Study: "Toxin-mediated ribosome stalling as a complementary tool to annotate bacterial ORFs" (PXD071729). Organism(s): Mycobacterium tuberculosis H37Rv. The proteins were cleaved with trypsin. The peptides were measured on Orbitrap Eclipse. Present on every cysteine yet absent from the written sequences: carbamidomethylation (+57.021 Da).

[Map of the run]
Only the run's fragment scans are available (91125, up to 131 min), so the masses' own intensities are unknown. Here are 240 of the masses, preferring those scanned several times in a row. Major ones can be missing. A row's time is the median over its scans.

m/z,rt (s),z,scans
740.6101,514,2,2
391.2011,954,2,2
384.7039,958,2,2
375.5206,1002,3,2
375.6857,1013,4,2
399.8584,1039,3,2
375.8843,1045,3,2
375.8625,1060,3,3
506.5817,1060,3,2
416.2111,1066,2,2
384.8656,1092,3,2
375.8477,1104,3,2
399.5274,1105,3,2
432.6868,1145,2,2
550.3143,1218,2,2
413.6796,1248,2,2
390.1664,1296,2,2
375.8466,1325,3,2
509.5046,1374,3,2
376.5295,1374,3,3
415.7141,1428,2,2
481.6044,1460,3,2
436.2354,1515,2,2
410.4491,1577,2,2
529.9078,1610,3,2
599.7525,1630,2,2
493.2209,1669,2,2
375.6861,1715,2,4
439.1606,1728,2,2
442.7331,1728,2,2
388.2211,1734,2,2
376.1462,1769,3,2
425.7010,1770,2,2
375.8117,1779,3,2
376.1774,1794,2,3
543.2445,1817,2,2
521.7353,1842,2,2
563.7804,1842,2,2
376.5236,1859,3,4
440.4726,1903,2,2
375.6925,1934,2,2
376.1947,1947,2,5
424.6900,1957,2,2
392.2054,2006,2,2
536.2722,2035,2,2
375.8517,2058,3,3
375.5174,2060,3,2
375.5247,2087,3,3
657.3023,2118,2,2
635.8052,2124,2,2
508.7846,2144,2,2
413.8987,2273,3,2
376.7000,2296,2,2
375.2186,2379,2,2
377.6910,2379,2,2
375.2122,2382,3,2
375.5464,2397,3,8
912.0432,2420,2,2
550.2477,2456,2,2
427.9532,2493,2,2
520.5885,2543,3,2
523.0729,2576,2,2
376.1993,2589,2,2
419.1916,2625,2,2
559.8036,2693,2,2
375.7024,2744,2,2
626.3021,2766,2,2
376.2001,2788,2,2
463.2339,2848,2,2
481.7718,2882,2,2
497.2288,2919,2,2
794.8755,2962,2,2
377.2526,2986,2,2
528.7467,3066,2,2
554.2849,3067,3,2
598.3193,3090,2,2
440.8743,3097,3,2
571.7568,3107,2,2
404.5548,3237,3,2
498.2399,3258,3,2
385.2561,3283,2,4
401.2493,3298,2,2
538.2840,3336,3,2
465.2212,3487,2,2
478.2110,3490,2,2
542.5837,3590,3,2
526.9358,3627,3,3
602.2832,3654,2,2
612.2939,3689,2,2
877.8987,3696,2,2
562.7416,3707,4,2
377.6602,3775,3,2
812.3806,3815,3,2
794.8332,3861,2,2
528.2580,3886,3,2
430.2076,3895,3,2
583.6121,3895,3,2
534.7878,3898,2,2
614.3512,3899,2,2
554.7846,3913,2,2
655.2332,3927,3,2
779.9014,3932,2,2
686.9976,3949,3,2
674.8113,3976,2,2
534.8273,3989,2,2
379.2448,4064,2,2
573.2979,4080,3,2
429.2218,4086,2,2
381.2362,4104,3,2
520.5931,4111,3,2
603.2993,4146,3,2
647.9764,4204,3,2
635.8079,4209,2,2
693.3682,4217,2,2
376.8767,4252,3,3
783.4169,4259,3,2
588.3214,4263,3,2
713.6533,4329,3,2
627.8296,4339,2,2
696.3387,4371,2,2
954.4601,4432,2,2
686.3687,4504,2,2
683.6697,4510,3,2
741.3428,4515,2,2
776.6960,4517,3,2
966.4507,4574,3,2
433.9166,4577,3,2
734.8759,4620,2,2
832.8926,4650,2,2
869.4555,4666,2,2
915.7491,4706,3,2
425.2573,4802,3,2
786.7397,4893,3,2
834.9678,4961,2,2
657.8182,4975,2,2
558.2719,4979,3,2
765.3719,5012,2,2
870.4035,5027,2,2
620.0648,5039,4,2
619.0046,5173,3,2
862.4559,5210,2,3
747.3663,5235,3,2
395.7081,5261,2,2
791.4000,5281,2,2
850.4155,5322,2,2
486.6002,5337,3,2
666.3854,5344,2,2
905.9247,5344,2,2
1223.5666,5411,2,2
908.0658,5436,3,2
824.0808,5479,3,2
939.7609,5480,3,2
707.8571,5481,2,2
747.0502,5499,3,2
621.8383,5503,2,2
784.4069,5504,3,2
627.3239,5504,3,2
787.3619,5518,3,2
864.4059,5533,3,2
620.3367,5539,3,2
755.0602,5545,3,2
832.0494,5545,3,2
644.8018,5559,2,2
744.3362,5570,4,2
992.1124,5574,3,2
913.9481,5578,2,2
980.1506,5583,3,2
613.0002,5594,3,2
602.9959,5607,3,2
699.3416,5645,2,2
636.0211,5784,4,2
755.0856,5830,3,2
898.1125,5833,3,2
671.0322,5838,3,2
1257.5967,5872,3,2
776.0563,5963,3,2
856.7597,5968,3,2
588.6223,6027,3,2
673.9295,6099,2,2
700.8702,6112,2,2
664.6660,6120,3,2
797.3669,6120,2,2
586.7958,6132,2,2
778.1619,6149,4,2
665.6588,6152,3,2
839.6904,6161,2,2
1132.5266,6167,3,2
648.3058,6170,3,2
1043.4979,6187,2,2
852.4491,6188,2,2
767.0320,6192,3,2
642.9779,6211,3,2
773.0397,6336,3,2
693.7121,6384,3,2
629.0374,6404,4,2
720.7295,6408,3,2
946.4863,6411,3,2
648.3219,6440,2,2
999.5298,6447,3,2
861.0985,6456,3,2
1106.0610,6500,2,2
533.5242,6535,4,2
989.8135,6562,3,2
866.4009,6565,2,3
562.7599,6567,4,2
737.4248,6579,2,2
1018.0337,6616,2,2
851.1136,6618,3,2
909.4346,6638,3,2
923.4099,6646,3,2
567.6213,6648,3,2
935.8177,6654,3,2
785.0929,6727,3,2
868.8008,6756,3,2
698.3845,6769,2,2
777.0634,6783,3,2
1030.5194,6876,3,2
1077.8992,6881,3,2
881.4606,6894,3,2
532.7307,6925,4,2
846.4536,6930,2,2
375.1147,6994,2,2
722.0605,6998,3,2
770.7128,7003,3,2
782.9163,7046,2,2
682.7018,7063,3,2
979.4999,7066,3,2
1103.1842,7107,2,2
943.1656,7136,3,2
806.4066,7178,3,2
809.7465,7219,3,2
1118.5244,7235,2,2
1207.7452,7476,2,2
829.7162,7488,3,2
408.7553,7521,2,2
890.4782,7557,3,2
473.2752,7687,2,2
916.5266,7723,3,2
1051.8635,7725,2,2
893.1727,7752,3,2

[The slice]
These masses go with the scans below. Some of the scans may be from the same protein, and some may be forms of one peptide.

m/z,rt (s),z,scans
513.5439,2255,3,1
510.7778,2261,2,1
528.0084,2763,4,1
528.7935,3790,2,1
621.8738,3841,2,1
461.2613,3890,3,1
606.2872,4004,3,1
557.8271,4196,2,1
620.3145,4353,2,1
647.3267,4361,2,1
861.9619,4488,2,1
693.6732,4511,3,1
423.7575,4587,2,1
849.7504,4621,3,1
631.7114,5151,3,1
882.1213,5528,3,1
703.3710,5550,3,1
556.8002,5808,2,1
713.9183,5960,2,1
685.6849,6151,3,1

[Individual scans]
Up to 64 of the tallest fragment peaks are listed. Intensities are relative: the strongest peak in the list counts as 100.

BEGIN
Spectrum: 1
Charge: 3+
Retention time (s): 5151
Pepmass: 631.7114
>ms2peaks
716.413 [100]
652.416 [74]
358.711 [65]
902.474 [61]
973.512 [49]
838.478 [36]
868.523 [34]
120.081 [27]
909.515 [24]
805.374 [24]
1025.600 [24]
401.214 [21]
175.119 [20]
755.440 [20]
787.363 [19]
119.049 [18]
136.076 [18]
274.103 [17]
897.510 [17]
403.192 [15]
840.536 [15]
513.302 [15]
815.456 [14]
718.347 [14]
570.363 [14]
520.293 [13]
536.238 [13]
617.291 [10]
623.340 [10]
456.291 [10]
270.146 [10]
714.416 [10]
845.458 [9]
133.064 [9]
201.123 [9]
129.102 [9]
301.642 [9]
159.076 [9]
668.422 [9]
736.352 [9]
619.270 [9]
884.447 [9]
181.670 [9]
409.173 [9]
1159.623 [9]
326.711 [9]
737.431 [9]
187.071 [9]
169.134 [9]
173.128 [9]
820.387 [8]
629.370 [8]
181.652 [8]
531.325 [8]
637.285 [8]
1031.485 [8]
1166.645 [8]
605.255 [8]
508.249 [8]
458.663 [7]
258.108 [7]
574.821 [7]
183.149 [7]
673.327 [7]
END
What it could be:
1. RVVVVDSLPLTGLGKPDK 0.90
From: Medium/long-chain-fatty-acid--CoA ligase FadD8 (fadD8, O06417)
Fragment ions: y7 (714.416) | y8 (815.456) | y10 (1025.600) | y10++ (513.302) | b7 (755.440) | b8 (868.523) | y1-H2O (129.102) | b2-NH3++ (120.081) | b7-H2O (737.431) | b10-NH3++ (531.325)
Probably mixed in: TGDYVTVSVAGEPVM[Oxidation]VVR (3+, m/z 632.32): b2 (159.076) | y1 (175.119) | b3 (274.103) | y4 (520.293) | b5 (536.238) | b6 (637.285) | y6 (716.413) | b7 (736.352) | y7 (845.458) | y8 (902.474) | y9 (973.512)

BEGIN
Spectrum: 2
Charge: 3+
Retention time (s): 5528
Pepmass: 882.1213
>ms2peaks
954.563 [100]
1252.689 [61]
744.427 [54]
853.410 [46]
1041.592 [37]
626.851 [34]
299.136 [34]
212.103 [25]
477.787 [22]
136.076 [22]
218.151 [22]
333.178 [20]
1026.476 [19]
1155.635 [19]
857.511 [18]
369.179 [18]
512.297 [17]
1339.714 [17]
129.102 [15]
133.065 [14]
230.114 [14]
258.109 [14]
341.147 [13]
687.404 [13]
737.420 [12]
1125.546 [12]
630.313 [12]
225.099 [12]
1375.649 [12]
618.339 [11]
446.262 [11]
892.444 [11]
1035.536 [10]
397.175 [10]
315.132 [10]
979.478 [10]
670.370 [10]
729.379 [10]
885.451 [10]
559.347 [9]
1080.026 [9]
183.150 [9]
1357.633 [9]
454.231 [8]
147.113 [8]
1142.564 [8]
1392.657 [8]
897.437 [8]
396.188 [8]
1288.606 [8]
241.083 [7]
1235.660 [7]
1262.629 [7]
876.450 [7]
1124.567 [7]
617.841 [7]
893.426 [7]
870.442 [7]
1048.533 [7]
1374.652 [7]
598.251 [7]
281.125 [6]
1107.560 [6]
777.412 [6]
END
What it could be:
1. QEGVSDGKLEVYSPNSPLGGALIDAK 0.99
From: Transcription elongation factor GreA (greA, P9WMT9)
Fragment ions: y1 (147.113) | y2 (218.151) | y3 (333.178) | y4 (446.262) | y5 (559.347) | y7 (687.404) | y8 (744.427) | y9 (857.511) | y10 (954.563) | y10++ (477.787) | y11 (1041.592) | y12 (1155.635) | y13 (1252.689) | y13++ (626.851) | y14 (1339.714) | y14++ (670.370) | y23+++ (777.412) | b2 (258.109) | b3 (315.132) | b11 (1142.564) | b13 (1392.657) | b19++ (979.478) | y1-H2O (129.102) | y11-H2O++ (512.297) | y13-NH3 (1235.660) | y13-H2O++ (617.841) | y13-NH3++ (618.339) | y22-NH3++ (1107.560) | b2-NH3 (241.083) | b4-H2O (396.188) | b4-NH3 (397.175) | b6-H2O (598.251) | b9-NH3 (897.437) | b10-NH3 (1026.476) | b11-H2O (1124.567) | b11-NH3 (1125.546) | b12-NH3 (1288.606) | b13-H2O (1374.652) | b13-NH3 (1375.649) | a2 (230.114) | precursor-NH3+++ (876.450) | internal-PN (212.103) | internal-SPN-H2O (281.125) | internal-SPN (299.136) | imm. Y (136.076)

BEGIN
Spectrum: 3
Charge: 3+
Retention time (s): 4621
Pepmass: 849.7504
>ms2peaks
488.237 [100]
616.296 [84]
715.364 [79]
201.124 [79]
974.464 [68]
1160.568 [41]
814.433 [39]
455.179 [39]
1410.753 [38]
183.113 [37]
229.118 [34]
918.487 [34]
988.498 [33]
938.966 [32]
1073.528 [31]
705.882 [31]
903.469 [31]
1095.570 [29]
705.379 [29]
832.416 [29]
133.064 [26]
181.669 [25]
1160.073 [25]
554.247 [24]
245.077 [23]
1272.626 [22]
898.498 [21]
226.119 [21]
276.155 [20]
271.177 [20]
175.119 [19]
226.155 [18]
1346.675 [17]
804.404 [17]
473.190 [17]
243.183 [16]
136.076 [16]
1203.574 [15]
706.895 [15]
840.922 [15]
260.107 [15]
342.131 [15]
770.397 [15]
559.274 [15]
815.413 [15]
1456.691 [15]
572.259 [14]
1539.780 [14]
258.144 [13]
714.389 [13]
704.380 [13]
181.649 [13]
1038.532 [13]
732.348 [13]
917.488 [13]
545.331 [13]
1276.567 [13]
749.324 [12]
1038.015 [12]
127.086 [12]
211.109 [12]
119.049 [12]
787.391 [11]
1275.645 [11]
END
What it could be:
1. EVEDVVAEHPAVAQVCVVGAPDEK 0.99
From: Medium/long-chain-fatty-acid--CoA ligase FadD8 (fadD8, O06417)
Fragment ions: y2 (276.155) | y4 (488.237) | y5 (559.274) | y6 (616.296) | y7 (715.364) | y8 (814.433) | y9 (974.464) | y10 (1073.528) | y12 (1272.626) | y15 (1539.780) | y15++ (770.397) | y18++ (938.966) | y19++ (988.498) | y22++ (1160.073) | b2 (229.118) | b4 (473.190) | b5 (572.259) | b13 (1346.675) | b15++ (787.391) | y2-H2O (258.144) | b2-H2O (211.109) | b4-H2O (455.179) | b5-H2O (554.247) | a2 (201.124) | internal-GAP (226.119) | internal-ED (245.077) | internal-VC (260.107) | internal-PDE (342.131) | y22++ iso1 (1160.568)

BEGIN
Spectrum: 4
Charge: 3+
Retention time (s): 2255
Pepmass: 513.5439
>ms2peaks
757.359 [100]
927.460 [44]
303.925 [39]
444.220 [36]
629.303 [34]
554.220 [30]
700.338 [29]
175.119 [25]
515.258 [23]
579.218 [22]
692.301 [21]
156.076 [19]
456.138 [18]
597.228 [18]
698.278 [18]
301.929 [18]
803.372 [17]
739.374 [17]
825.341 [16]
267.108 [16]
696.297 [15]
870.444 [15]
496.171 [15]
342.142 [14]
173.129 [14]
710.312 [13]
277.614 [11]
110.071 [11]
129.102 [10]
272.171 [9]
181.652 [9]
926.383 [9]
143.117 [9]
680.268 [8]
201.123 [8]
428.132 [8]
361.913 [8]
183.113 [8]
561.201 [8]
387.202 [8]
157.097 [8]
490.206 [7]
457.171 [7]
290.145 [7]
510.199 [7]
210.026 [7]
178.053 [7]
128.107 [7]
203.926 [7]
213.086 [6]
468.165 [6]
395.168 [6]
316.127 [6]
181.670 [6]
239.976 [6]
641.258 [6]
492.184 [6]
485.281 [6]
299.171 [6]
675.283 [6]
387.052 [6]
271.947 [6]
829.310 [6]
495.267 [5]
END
What it could be:
1. EHQDSIMGSPDGEH 0.99
From: Cytochrome bc1 complex cytochrome b subunit (qcrB, P9WP37)
Fragment ions: y1 (156.076) | y3 (342.142) | y4 (457.171) | y5 (554.220) | y5++ (277.614) | y6 (641.258) | y7 (698.278) | y8 (829.310) | b2 (267.108) | b3 (395.168) | b4 (510.199) | b5 (597.228) | b6 (710.312) | y7-H2O (680.268) | y13-H2O++ (696.297) | b4-H2O (492.184) | b5-H2O (579.218) | b6-H2O (692.301) | imm. H (110.071)
Probably mixed in: VGLGANAGPDR (2+, m/z 513.77): b2 (157.097) | y1 (175.119) | y2 (290.145) | y3 (387.202) | y4 (444.220) | y5 (515.258) | y6 (629.303) | y7 (700.338) | y8 (757.359) | y9 (870.444) | y10 (927.460)

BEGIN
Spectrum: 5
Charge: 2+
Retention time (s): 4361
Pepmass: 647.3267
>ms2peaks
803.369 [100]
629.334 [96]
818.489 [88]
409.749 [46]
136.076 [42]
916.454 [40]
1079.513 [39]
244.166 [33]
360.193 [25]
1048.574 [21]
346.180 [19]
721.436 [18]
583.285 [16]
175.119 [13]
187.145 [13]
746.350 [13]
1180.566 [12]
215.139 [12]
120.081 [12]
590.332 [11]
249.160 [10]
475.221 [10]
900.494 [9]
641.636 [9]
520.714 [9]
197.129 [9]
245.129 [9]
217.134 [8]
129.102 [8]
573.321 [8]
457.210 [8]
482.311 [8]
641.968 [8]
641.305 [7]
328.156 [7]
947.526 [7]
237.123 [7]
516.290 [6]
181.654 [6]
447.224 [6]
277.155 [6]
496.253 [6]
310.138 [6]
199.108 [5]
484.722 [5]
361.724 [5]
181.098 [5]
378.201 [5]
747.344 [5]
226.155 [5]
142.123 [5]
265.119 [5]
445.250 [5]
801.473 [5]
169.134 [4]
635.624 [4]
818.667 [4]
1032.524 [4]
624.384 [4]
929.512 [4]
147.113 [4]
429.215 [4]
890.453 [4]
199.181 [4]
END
What it could be:
1. LTYLGYSYGTR 0.99
From: Serine protease Hip1 (hip1, P9WHR3)
Fragment ions: y1 (175.119) | y4 (496.253) | y5 (583.285) | y6 (746.350) | y7 (803.369) | y8 (916.454) | y9 (1079.513) | y10 (1180.566) | b2 (215.139) | b3 (378.201) | b2-H2O (197.129) | b3-H2O (360.193) | a2 (187.145) | imm. Y (136.076)
Probably mixed in: FPTEPPAAPLPR (2+, m/z 646.85): b2 (245.129) | b4 (475.221) | y4 (482.311) | y6 (624.384) | y7 (721.436) | y8 (818.489) | y9 (947.526) | y10 (1048.574)

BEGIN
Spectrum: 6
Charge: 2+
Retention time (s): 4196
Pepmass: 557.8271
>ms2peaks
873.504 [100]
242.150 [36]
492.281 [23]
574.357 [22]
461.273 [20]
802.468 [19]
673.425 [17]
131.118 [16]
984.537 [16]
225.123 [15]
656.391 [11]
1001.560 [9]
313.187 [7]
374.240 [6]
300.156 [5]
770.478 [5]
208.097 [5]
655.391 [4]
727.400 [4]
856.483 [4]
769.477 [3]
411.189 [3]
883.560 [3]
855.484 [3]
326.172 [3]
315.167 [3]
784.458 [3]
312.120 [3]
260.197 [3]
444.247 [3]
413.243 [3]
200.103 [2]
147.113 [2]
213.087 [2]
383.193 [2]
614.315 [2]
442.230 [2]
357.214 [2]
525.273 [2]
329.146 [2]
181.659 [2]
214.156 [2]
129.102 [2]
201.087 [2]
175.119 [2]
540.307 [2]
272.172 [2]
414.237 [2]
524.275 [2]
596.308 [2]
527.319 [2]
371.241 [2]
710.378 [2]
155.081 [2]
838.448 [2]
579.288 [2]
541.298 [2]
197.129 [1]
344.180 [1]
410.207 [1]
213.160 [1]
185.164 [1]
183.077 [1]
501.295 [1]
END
What it could be:
1. IQAEVLSNLK 0.99
From: Conserved protein (Rv3718c, I6XI16)
Fragment ions: y1 (147.113) | y2 (260.197) | y3 (374.240) | y4 (461.273) | y5 (574.357) | y6 (673.425) | y7 (802.468) | y8 (873.504) | y9 (1001.560) | b2 (242.150) | b3 (313.187) | b4 (442.230) | b5 (541.298) | y1-H2O (129.102) | y3-NH3 (357.214) | y4-NH3 (444.247) | y7-H2O (784.458) | y8-NH3 (856.483) | y9-NH3 (984.537) | y9-H2O++ (492.281) | b2-NH3 (225.123) | b5-NH3 (524.275) | a2 (214.156) | a4 (414.237) | internal-AE-H2O (183.077) | internal-VL-CO (185.164) | internal-QA (200.103) | internal-AE (201.087) | internal-VL (213.160) | internal-AEV (300.156) | internal-LSN (315.167) | internal-QAE (329.146) | internal-AEVL (413.243)

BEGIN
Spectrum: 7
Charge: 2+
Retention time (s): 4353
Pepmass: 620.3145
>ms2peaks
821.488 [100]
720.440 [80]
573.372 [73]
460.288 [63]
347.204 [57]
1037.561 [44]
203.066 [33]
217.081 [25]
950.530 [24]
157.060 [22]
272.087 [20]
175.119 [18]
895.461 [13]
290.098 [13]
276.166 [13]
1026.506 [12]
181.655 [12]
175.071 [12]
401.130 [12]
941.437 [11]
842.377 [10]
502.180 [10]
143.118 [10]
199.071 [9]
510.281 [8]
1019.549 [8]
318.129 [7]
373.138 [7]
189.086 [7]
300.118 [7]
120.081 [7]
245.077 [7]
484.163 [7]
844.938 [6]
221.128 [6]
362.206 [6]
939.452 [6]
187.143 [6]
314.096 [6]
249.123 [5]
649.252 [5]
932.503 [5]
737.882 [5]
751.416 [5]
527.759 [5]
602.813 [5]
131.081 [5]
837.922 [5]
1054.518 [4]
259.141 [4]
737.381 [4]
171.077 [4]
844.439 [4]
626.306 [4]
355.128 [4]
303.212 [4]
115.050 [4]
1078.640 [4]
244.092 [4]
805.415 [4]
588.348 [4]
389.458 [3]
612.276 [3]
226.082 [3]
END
What it could be:
1. SDSETFLIATR 0.99
From: Transcription elongation factor GreA (greA, P9WMT9)
Fragment ions: y1 (175.119) | y2 (276.166) | y3 (347.204) | y4 (460.288) | y5 (573.372) | y6 (720.440) | y7 (821.488) | y8 (950.530) | y9 (1037.561) | b2 (203.066) | b3 (290.098) | y2-NH3 (259.141) | y9-H2O (1019.549) | y9-H2O++ (510.281) | b3-H2O (272.087) | b4-H2O (401.130) | b5-H2O (502.180) | b6-H2O (649.252) | a2 (175.071) | internal-SE-CO (189.086) | internal-SE-H2O (199.071) | internal-SE (217.081) | internal-TF-CO (221.128) | internal-TF (249.123) | internal-SET-H2O (300.118) | internal-SET (318.129) | internal-TFL (362.206) | imm. F (120.081)

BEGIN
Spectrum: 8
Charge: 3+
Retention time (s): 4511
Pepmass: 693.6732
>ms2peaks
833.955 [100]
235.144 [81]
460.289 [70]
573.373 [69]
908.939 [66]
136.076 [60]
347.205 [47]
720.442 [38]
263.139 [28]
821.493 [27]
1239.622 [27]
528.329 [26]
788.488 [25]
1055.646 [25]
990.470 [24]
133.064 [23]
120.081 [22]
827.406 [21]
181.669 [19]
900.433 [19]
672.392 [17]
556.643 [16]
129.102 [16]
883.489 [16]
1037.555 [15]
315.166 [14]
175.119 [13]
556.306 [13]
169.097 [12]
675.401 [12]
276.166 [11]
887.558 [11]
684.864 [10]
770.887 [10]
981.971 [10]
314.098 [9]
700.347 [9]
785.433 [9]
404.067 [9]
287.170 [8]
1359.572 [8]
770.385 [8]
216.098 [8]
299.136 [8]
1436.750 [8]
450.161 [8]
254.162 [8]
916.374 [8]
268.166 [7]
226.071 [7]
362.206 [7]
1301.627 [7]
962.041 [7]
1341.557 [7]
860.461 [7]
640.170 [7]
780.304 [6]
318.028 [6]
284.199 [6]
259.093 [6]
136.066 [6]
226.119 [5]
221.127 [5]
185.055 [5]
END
Relative to scan 7, this peptide measures about 839.38 Da heavier. Recurring here: that scan's y1, y2, y3, y4, y5, y6, y7 and y9.
What it could be:
1. VYYNGDKSDSETFLIATR 0.99
From: Transcription elongation factor GreA (greA, P9WMT9)
Fragment ions: y1 (175.119) | y2 (276.166) | y3 (347.205) | y4 (460.289) | y5 (573.373) | y6 (720.442) | y7 (821.493) | y9 (1037.555) | y11 (1239.622) | y14++ (770.385) | y15++ (827.406) | y16++ (908.939) | y17++ (990.470) | b2 (263.139) | b12 (1359.572) | y16-NH3++ (900.433) | b12-H2O (1341.557) | a2 (235.144) | internal-TFL (362.206) | internal-YNGD (450.161) | imm. F (120.081) | imm. Y (136.076) | y14++ iso1 (770.887)

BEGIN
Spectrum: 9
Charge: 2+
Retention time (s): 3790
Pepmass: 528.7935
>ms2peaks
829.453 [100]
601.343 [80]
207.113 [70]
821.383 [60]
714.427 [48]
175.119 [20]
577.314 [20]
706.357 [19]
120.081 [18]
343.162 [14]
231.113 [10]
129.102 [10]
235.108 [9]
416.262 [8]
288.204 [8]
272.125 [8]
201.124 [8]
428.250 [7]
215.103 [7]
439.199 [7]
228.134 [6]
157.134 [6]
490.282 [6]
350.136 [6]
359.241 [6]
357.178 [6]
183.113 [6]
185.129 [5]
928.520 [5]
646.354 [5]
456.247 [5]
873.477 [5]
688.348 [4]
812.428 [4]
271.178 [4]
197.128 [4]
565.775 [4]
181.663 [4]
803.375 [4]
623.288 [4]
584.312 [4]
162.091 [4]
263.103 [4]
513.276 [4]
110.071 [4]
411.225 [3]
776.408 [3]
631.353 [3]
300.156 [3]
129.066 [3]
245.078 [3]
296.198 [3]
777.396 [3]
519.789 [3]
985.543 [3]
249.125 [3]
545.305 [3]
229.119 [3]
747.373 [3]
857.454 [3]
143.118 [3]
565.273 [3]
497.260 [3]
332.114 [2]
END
What it could be:
1. AGVDLANQLR 0.99
From: Serine protease Hip1 (hip1, P9WHR3)
Fragment ions: y1 (175.119) | y2 (288.204) | y3 (416.262) | y5 (601.343) | y6 (714.427) | y7 (829.453) | y8 (928.520) | y9 (985.543) | b2 (129.066) | b3 (228.134) | b4 (343.162) | b5 (456.247) | y2-NH3 (271.178) | y4-NH3 (513.276) | y5-NH3 (584.312) | y7-NH3 (812.428) | a5 (428.250) | precursor-H2O++ (519.789) | internal-LA-CO (157.134) | internal-LA (185.129) | internal-DL-CO (201.124) | internal-VD (215.103) | internal-DL (229.119) | internal-GVD (272.125) | internal-DLA (300.156)
Probably mixed in: SFDESMALR (2+, m/z 528.25): b2 (235.108) | b3 (350.136) | y3 (359.241) | y4 (490.282) | y5 (577.314) | y6 (706.357) | y7 (821.383)

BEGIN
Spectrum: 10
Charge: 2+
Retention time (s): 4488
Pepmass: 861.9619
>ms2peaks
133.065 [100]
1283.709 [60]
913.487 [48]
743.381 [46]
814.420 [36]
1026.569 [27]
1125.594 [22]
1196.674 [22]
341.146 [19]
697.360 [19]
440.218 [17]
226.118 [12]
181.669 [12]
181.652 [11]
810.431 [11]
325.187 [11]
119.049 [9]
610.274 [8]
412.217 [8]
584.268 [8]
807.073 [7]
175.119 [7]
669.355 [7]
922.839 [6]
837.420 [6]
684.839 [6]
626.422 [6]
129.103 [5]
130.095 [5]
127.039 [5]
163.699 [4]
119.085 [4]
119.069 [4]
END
What it could be:
1. DPQVSGLIVAPGNAGTAR 0.99
From: Phosphoribosylamine--glycine ligase (purD, P9WHM9)
Fragment ions: y1 (175.119) | y8 (743.381) | y9 (814.420) | y10 (913.487) | y11 (1026.569) | y13 (1196.674) | y14 (1283.709) | b3 (341.146) | b4 (440.218) | b6 (584.268) | b7 (697.360) | b8 (810.431) | a4 (412.217) | a7 (669.355) | internal-PQ (226.118) | internal-PQV (325.187)

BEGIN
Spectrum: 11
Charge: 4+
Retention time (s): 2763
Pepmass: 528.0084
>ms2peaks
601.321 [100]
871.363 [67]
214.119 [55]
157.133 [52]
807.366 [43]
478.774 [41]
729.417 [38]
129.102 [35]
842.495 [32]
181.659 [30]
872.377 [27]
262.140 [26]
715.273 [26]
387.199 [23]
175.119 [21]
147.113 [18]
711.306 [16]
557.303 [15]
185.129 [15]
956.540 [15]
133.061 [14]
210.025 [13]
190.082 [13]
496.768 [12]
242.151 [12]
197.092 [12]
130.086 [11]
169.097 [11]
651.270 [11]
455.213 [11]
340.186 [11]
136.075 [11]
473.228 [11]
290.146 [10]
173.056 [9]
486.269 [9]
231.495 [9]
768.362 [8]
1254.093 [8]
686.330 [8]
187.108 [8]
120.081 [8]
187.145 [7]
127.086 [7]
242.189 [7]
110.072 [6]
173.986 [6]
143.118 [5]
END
What it could be:
1. AATAAHYENHGGTGTIAVPDR 0.90
From: TIGR04338 family metallohydrolase (Rv0185, O07429)
Fragment ions: y1 (175.119) | y2 (290.146) | y3 (387.199) | y4 (486.269) | y5 (557.303) | b7 (686.330) | b15-H2O++ (711.306) | imm. H (110.072) | imm. Y (136.075)
Probably mixed in: VNIKPLEDK (2+, m/z 528.31): y1 (147.113) | b2 (214.119) | y2 (262.140) | y5 (601.321) | y6 (729.417) | y7 (842.495) | y8 (956.540)

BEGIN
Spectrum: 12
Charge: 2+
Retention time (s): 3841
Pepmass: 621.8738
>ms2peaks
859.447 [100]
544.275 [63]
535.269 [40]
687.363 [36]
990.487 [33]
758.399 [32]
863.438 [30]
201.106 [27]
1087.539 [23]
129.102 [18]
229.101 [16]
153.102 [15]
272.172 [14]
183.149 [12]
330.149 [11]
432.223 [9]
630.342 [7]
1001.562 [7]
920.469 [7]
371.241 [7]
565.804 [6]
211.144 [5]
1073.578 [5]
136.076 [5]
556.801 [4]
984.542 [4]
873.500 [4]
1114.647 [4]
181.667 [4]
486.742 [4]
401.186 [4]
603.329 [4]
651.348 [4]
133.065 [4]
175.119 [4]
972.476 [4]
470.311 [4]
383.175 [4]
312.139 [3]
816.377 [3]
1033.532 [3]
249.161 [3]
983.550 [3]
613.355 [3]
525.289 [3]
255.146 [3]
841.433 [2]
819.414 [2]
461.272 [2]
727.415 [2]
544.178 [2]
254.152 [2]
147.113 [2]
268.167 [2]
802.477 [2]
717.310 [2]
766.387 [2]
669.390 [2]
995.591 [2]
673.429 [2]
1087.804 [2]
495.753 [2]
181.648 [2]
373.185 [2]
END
Against scan 6, the neutral mass is about 128.09 Da heavier. The peaks in common include that scan's y1, y4, y6, y7, y8 and y9. Moved by the same mass: that scan's b5 to 669.390 (b6 here).
What it could be:
1. KIQAEVLSNLK 0.90
From: Conserved protein (Rv3718c, I6XI16)
Fragment ions: y1 (147.113) | y4 (461.272) | y6 (673.429) | y7 (802.477) | y8 (873.500) | y9 (1001.562) | y10 (1114.647) | b6 (669.390) | b9 (983.550) | y1-H2O (129.102) | y9-NH3 (984.542) | precursor-NH3++ (613.355)
Probably mixed in: GVPMTAGCVVPR (2+, m/z 622.32): y1 (175.119) | b3 (254.152) | y2 (272.172) | y3 (371.241) | y4 (470.311) | y5 (630.342) | y6 (687.363) | y7 (758.399) | y8 (859.447) | y9 (990.487) | y10 (1087.539)

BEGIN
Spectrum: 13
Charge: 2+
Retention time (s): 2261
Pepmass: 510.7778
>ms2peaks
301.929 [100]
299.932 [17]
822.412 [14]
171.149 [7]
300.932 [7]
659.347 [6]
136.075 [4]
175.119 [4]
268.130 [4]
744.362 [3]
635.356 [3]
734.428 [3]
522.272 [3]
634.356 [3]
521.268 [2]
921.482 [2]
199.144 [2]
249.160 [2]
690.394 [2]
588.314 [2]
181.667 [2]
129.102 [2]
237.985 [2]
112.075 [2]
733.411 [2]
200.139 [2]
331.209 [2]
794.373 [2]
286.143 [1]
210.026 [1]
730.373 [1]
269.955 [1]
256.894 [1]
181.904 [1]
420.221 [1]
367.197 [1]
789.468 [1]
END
What it could be:
1. VVYAQEGVR 0.99
From: TIGR04338 family metallohydrolase (Rv0185, O07429)
Fragment ions: y1 (175.119) | y3 (331.209) | y5 (588.314) | y6 (659.347) | y7 (822.412) | y8 (921.482) | b2 (199.144) | y5-NH3++ (286.143) | a2 (171.149) | imm. Y (136.075)

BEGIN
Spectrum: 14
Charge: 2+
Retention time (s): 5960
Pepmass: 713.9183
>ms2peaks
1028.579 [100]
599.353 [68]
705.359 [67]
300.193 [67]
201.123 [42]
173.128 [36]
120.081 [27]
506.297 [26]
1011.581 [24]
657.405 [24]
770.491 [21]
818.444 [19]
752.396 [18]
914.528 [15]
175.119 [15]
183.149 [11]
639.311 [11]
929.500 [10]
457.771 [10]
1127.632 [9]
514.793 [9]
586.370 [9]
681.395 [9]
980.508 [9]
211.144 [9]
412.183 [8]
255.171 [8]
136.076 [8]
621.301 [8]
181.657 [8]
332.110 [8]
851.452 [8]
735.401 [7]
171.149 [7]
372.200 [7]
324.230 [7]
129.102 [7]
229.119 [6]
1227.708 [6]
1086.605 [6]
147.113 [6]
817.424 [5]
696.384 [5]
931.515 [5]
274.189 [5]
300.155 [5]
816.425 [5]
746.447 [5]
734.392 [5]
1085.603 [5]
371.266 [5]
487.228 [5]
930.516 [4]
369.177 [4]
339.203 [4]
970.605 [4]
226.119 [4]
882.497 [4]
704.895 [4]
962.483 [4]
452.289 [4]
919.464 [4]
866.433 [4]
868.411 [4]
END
What it could be:
1. TVVVPLLPAQDFK 0.99
From: Phosphoribosylamine--glycine ligase (purD, P9WHM9)
Fragment ions: y1 (147.113) | y6 (705.359) | y7 (818.444) | y9 (1028.579) | y9++ (514.793) | b2 (201.123) | b3 (300.193) | y1-H2O (129.102) | a2 (173.128) | internal-PL-CO (183.149) | internal-PL (211.144) | internal-PLL (324.230) | internal-PAQD (412.183) | imm. F (120.081)

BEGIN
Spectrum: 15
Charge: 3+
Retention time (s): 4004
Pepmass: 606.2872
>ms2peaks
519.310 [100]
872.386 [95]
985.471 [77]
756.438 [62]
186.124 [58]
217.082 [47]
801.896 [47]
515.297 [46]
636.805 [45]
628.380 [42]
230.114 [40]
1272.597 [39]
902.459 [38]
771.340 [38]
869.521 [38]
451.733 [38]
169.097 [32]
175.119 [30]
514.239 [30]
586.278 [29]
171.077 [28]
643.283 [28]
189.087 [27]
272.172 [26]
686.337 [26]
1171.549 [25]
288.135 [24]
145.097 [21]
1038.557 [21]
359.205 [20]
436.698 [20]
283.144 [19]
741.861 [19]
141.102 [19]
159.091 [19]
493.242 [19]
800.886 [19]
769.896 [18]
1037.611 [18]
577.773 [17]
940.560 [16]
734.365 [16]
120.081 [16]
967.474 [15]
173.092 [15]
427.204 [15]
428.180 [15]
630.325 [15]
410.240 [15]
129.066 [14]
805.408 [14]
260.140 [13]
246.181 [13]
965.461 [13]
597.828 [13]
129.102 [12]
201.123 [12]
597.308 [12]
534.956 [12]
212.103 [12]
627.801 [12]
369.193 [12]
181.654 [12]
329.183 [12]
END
What it could be:
1. TDTQVTWLTQESHDR 0.99
From: Transcription elongation factor GreA (greA, P9WMT9)
Fragment ions: y1 (175.119) | y3 (427.204) | y4 (514.239) | y5 (643.283) | y6 (771.340) | y7 (872.386) | y7++ (436.698) | y8 (985.471) | y8++ (493.242) | y9 (1171.549) | y9++ (586.278) | y10 (1272.597) | y10++ (636.805) | y11++ (686.337) | y13++ (800.886) | b2 (217.082) | y10-H2O++ (627.801) | y12-NH3++ (741.861) | b4-H2O (428.180) | a2 (189.087) | internal-VT (201.123) | internal-TQ-H2O (212.103) | internal-TQ (230.114) | internal-TW-CO (260.140) | internal-TW (288.135) | internal-TQV (329.183) | imm. W (159.091)
Probably mixed in: SSPALQLGVSPR (2+, m/z 606.34): y2 (272.172) | y3 (359.205) | y5 (515.297) | y6 (628.380) | y7 (756.438) | y8 (869.521) | y9 (940.560) | y10 (1037.611)

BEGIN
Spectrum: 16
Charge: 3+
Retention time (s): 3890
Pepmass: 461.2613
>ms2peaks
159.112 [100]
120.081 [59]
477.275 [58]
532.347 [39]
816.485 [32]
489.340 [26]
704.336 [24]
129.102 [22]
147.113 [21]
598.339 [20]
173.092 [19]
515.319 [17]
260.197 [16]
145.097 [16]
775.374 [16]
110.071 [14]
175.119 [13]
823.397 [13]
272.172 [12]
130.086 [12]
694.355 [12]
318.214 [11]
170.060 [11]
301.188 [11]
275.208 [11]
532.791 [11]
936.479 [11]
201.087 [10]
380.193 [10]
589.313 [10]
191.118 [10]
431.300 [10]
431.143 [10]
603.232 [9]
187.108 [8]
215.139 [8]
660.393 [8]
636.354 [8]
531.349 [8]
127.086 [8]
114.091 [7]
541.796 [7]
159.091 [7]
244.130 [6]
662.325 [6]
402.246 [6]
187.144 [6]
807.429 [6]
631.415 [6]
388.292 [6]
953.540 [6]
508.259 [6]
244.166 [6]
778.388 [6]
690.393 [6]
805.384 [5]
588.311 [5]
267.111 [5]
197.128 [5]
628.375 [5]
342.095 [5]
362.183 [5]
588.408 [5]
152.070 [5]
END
What it could be:
1. SVLEHGVETGIIK 0.99
From: Cytochrome bc1 complex cytochrome b subunit (qcrB, P9WP37)
Fragment ions: y1 (147.113) | y2 (260.197) | y3++ (187.144) | y5 (531.349) | y6 (660.393) | y8 (816.485) | y9 (953.540) | y9++ (477.275) | y10++ (541.796) | y11++ (598.339) | b2 (187.108) | y1-H2O (129.102) | y1-NH3 (130.086) | y10-H2O++ (532.791) | a2 (159.112) | internal-LEH-H2O (362.183) | internal-LEH (380.193) | imm. H (110.071)

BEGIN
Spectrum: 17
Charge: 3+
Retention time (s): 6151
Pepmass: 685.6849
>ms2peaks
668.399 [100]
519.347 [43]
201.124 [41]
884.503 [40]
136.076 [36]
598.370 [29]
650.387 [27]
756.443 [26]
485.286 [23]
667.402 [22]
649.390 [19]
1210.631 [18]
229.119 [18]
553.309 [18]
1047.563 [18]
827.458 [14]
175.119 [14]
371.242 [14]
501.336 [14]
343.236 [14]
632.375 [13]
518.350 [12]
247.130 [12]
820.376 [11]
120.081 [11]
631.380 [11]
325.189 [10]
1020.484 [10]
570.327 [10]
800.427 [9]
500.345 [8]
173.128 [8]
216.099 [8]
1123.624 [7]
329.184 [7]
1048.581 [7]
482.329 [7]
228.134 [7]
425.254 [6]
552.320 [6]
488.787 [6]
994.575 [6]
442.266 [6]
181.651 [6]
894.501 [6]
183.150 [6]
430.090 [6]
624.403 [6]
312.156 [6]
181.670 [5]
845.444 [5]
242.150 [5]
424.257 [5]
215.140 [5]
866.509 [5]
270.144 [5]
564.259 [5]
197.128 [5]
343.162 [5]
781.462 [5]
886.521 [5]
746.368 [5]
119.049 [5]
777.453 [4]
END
What it could be:
1. DLSSLETVYYGASAINPVR 0.99
From: Medium/long-chain-fatty-acid--CoA ligase FadD8 (fadD8, O06417)
Fragment ions: y1 (175.119) | y3 (371.242) | y4 (485.286) | y5 (598.370) | y7 (756.443) | y9 (884.503) | y10 (1047.563) | y11 (1210.631) | b2 (229.119) | b7 (746.368) | a2 (201.124) | internal-GAS (216.099) | internal-INP (325.189) | internal-INPV (424.257) | imm. Y (136.076)

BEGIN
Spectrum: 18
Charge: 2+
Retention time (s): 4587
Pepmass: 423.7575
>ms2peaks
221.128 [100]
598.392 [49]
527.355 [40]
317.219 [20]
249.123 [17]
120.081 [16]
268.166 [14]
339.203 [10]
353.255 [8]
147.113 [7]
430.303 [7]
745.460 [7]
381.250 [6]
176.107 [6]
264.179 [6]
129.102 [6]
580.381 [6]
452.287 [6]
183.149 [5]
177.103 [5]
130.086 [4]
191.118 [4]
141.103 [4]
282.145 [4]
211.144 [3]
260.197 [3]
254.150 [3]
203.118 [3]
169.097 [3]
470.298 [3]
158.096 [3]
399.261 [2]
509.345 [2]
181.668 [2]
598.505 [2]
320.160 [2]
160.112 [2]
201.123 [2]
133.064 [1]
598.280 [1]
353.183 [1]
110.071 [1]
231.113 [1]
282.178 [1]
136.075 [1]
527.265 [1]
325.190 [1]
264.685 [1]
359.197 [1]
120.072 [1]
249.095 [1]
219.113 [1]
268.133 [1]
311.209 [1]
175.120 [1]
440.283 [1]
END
What it could be:
1. TFAPLGLK 0.99
From: Conserved protein (Rv3718c, I6XI16)
Fragment ions: y1 (147.113) | y2 (260.197) | y3 (317.219) | y4 (430.303) | y5 (527.355) | y5++ (264.179) | y6 (598.392) | y7 (745.460) | b2 (249.123) | b3 (320.160) | y1-H2O (129.102) | y1-NH3 (130.086) | b2-H2O (231.113) | a2 (221.128) | internal-AP-CO (141.103) | internal-AP (169.097) | internal-PL-CO (183.149) | internal-FA-CO (191.118) | internal-PL (211.144) | internal-FA (219.113) | internal-PLG (268.166) | internal-APLG (339.203) | internal-PLGL (381.250) | imm. F (120.081)

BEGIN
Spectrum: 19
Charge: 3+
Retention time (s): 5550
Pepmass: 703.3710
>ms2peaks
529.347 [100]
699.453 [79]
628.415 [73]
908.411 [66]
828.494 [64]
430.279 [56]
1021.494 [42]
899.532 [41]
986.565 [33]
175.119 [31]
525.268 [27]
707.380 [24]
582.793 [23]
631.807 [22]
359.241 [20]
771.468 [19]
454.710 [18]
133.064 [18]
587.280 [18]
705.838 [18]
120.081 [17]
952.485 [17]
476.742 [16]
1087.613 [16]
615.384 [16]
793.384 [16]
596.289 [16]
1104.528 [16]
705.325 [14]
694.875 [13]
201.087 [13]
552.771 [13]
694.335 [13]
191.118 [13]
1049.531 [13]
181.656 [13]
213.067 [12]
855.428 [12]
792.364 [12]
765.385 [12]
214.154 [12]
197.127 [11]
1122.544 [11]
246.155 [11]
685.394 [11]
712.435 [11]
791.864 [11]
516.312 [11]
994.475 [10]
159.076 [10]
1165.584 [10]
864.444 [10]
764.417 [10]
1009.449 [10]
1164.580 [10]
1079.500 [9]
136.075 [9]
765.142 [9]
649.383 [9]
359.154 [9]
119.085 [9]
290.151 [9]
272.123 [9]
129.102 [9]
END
What it could be:
1. IAEQHDVDITSAEAVVALAR 0.99
From: Phosphoribosylamine--glycine ligase (purD, P9WHM9)
Fragment ions: y1 (175.119) | y2 (246.155) | y3 (359.241) | y4 (430.279) | y5 (529.347) | y6 (628.415) | y7 (699.453) | y8 (828.494) | y9 (899.532) | y10 (986.565) | y11 (1087.613) | b5++ (290.151) | b7 (793.384) | b8 (908.411) | b8++ (454.710) | b9 (1021.494) | b10 (1122.544) | b13++ (705.325) | b10-H2O (1104.528) | b10-H2O++ (552.771) | b11-H2O++ (596.289) | b12-H2O++ (631.807) | a7 (765.385) | internal-SA (159.076) | internal-AE (201.087) | internal-AEA (272.123) | internal-SAEA (359.154)

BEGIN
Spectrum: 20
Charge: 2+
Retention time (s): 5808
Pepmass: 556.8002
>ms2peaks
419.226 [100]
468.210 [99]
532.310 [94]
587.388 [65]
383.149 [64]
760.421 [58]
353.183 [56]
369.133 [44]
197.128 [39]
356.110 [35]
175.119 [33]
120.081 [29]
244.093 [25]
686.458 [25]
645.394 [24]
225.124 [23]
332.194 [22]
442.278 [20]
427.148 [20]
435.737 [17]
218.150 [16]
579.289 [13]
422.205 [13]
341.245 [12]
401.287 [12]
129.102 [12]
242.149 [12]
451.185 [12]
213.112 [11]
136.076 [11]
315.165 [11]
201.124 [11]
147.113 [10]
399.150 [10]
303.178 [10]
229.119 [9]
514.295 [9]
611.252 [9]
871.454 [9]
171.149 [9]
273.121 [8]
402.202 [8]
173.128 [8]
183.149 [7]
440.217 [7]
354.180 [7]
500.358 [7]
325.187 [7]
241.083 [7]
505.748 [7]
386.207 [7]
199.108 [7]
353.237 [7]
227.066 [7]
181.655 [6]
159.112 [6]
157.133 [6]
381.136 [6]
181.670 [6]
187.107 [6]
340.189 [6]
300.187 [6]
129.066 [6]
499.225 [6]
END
What it could be:
1. [Gln->pyro-Glu]-QLQDLLSNAK 0.99
From: Transcription elongation factor GreA (greA, P9WMT9)
Fragment ions: y1 (147.113) | y2 (218.150) | y3 (332.194) | y4 (419.226) | y5 (532.310) | y6 (645.394) | y7 (760.421) | b2 (225.124) | b3 (353.183) | b4 (468.210) | y1-H2O (129.102) | y2-NH3 (201.124) | y3-NH3 (315.165) | y4-NH3 (402.202) | y5-H2O (514.295) | y8-NH3 (871.454) | y8-H2O++ (435.737) | b4-NH3 (451.185) | a2 (197.128) | a3 (325.187) | a4 (440.217) | internal-DL (229.119) | internal-LQ (242.149) | internal-QD (244.093) | internal-SNA (273.121) | internal-LSNA (386.207)

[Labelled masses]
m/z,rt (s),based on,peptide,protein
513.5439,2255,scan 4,EHQDSIMGSPDGEH,qcrB
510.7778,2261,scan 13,VVYAQEGVR,TIGR04338 family metallohydrolase (O07429)
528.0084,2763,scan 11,AATAAHYENHGGTGTIAVPDR,TIGR04338 family metallohydrolase (O07429)
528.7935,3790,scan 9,AGVDLANQLR,hip1
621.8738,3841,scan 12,KIQAEVLSNLK,Conserved protein (I6XI16)
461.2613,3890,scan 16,SVLEHGVETGIIK,qcrB
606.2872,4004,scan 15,TDTQVTWLTQESHDR,greA
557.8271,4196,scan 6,IQAEVLSNLK,Conserved protein (I6XI16)
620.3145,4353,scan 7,SDSETFLIATR,greA
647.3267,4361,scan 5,LTYLGYSYGTR,hip1
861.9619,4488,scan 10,DPQVSGLIVAPGNAGTAR,purD
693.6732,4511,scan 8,VYYNGDKSDSETFLIATR,greA
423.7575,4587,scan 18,TFAPLGLK,Conserved protein (I6XI16)
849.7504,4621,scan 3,EVEDVVAEHPAVAQVCVVGAPDEK,fadD8
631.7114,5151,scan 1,RVVVVDSLPLTGLGKPDK,fadD8
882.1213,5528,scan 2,QEGVSDGKLEVYSPNSPLGGALIDAK,greA
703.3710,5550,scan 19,IAEQHDVDITSAEAVVALAR,purD
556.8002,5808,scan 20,[Gln->pyro-Glu]-QLQDLLSNAK,greA
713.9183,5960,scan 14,TVVVPLLPAQDFK,purD
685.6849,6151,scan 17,DLSSLETVYYGASAINPVR,fadD8

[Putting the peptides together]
- Scans 1, 3 and 17: 3 peptides of Medium/long-chain-fatty-acid--CoA ligase FadD8 (fadD8, O06417). These scans cover residues 322-340, 470-493 and 538-555 of its 571 residues.
- Scans 2, 7, 8, 15 and 20: 5 peptides of Transcription elongation factor GreA (greA, P9WMT9). These scans cover residues 2-16, 66-75 and 94-137 of its 164 residues.
- Scans 4 and 16: 2 peptides of Cytochrome bc1 complex cytochrome b subunit (qcrB, P9WP37). These scans cover residues 444-456 and 536-549 of its 549 residues.
- Scans 5 and 9: 2 peptides of Serine protease Hip1 (hip1, P9WHR3). These scans cover residues 222-232 and 470-479 of its 520 residues.
- Scans 6, 12 and 18: 3 peptides of Conserved protein (Rv3718c, I6XI16). These scans cover residues 122-140 of its 147 residues.
- Scans 10, 14 and 19: 3 peptides of Phosphoribosylamine--glycine ligase (purD, P9WHM9). These scans cover residues 22-59 and 201-213 of its 422 residues.
- Scans 11 and 13: 2 peptides of TIGR04338 family metallohydrolase (Rv0185, O07429). These scans cover residues 88-108 and 161-169 of its 169 residues.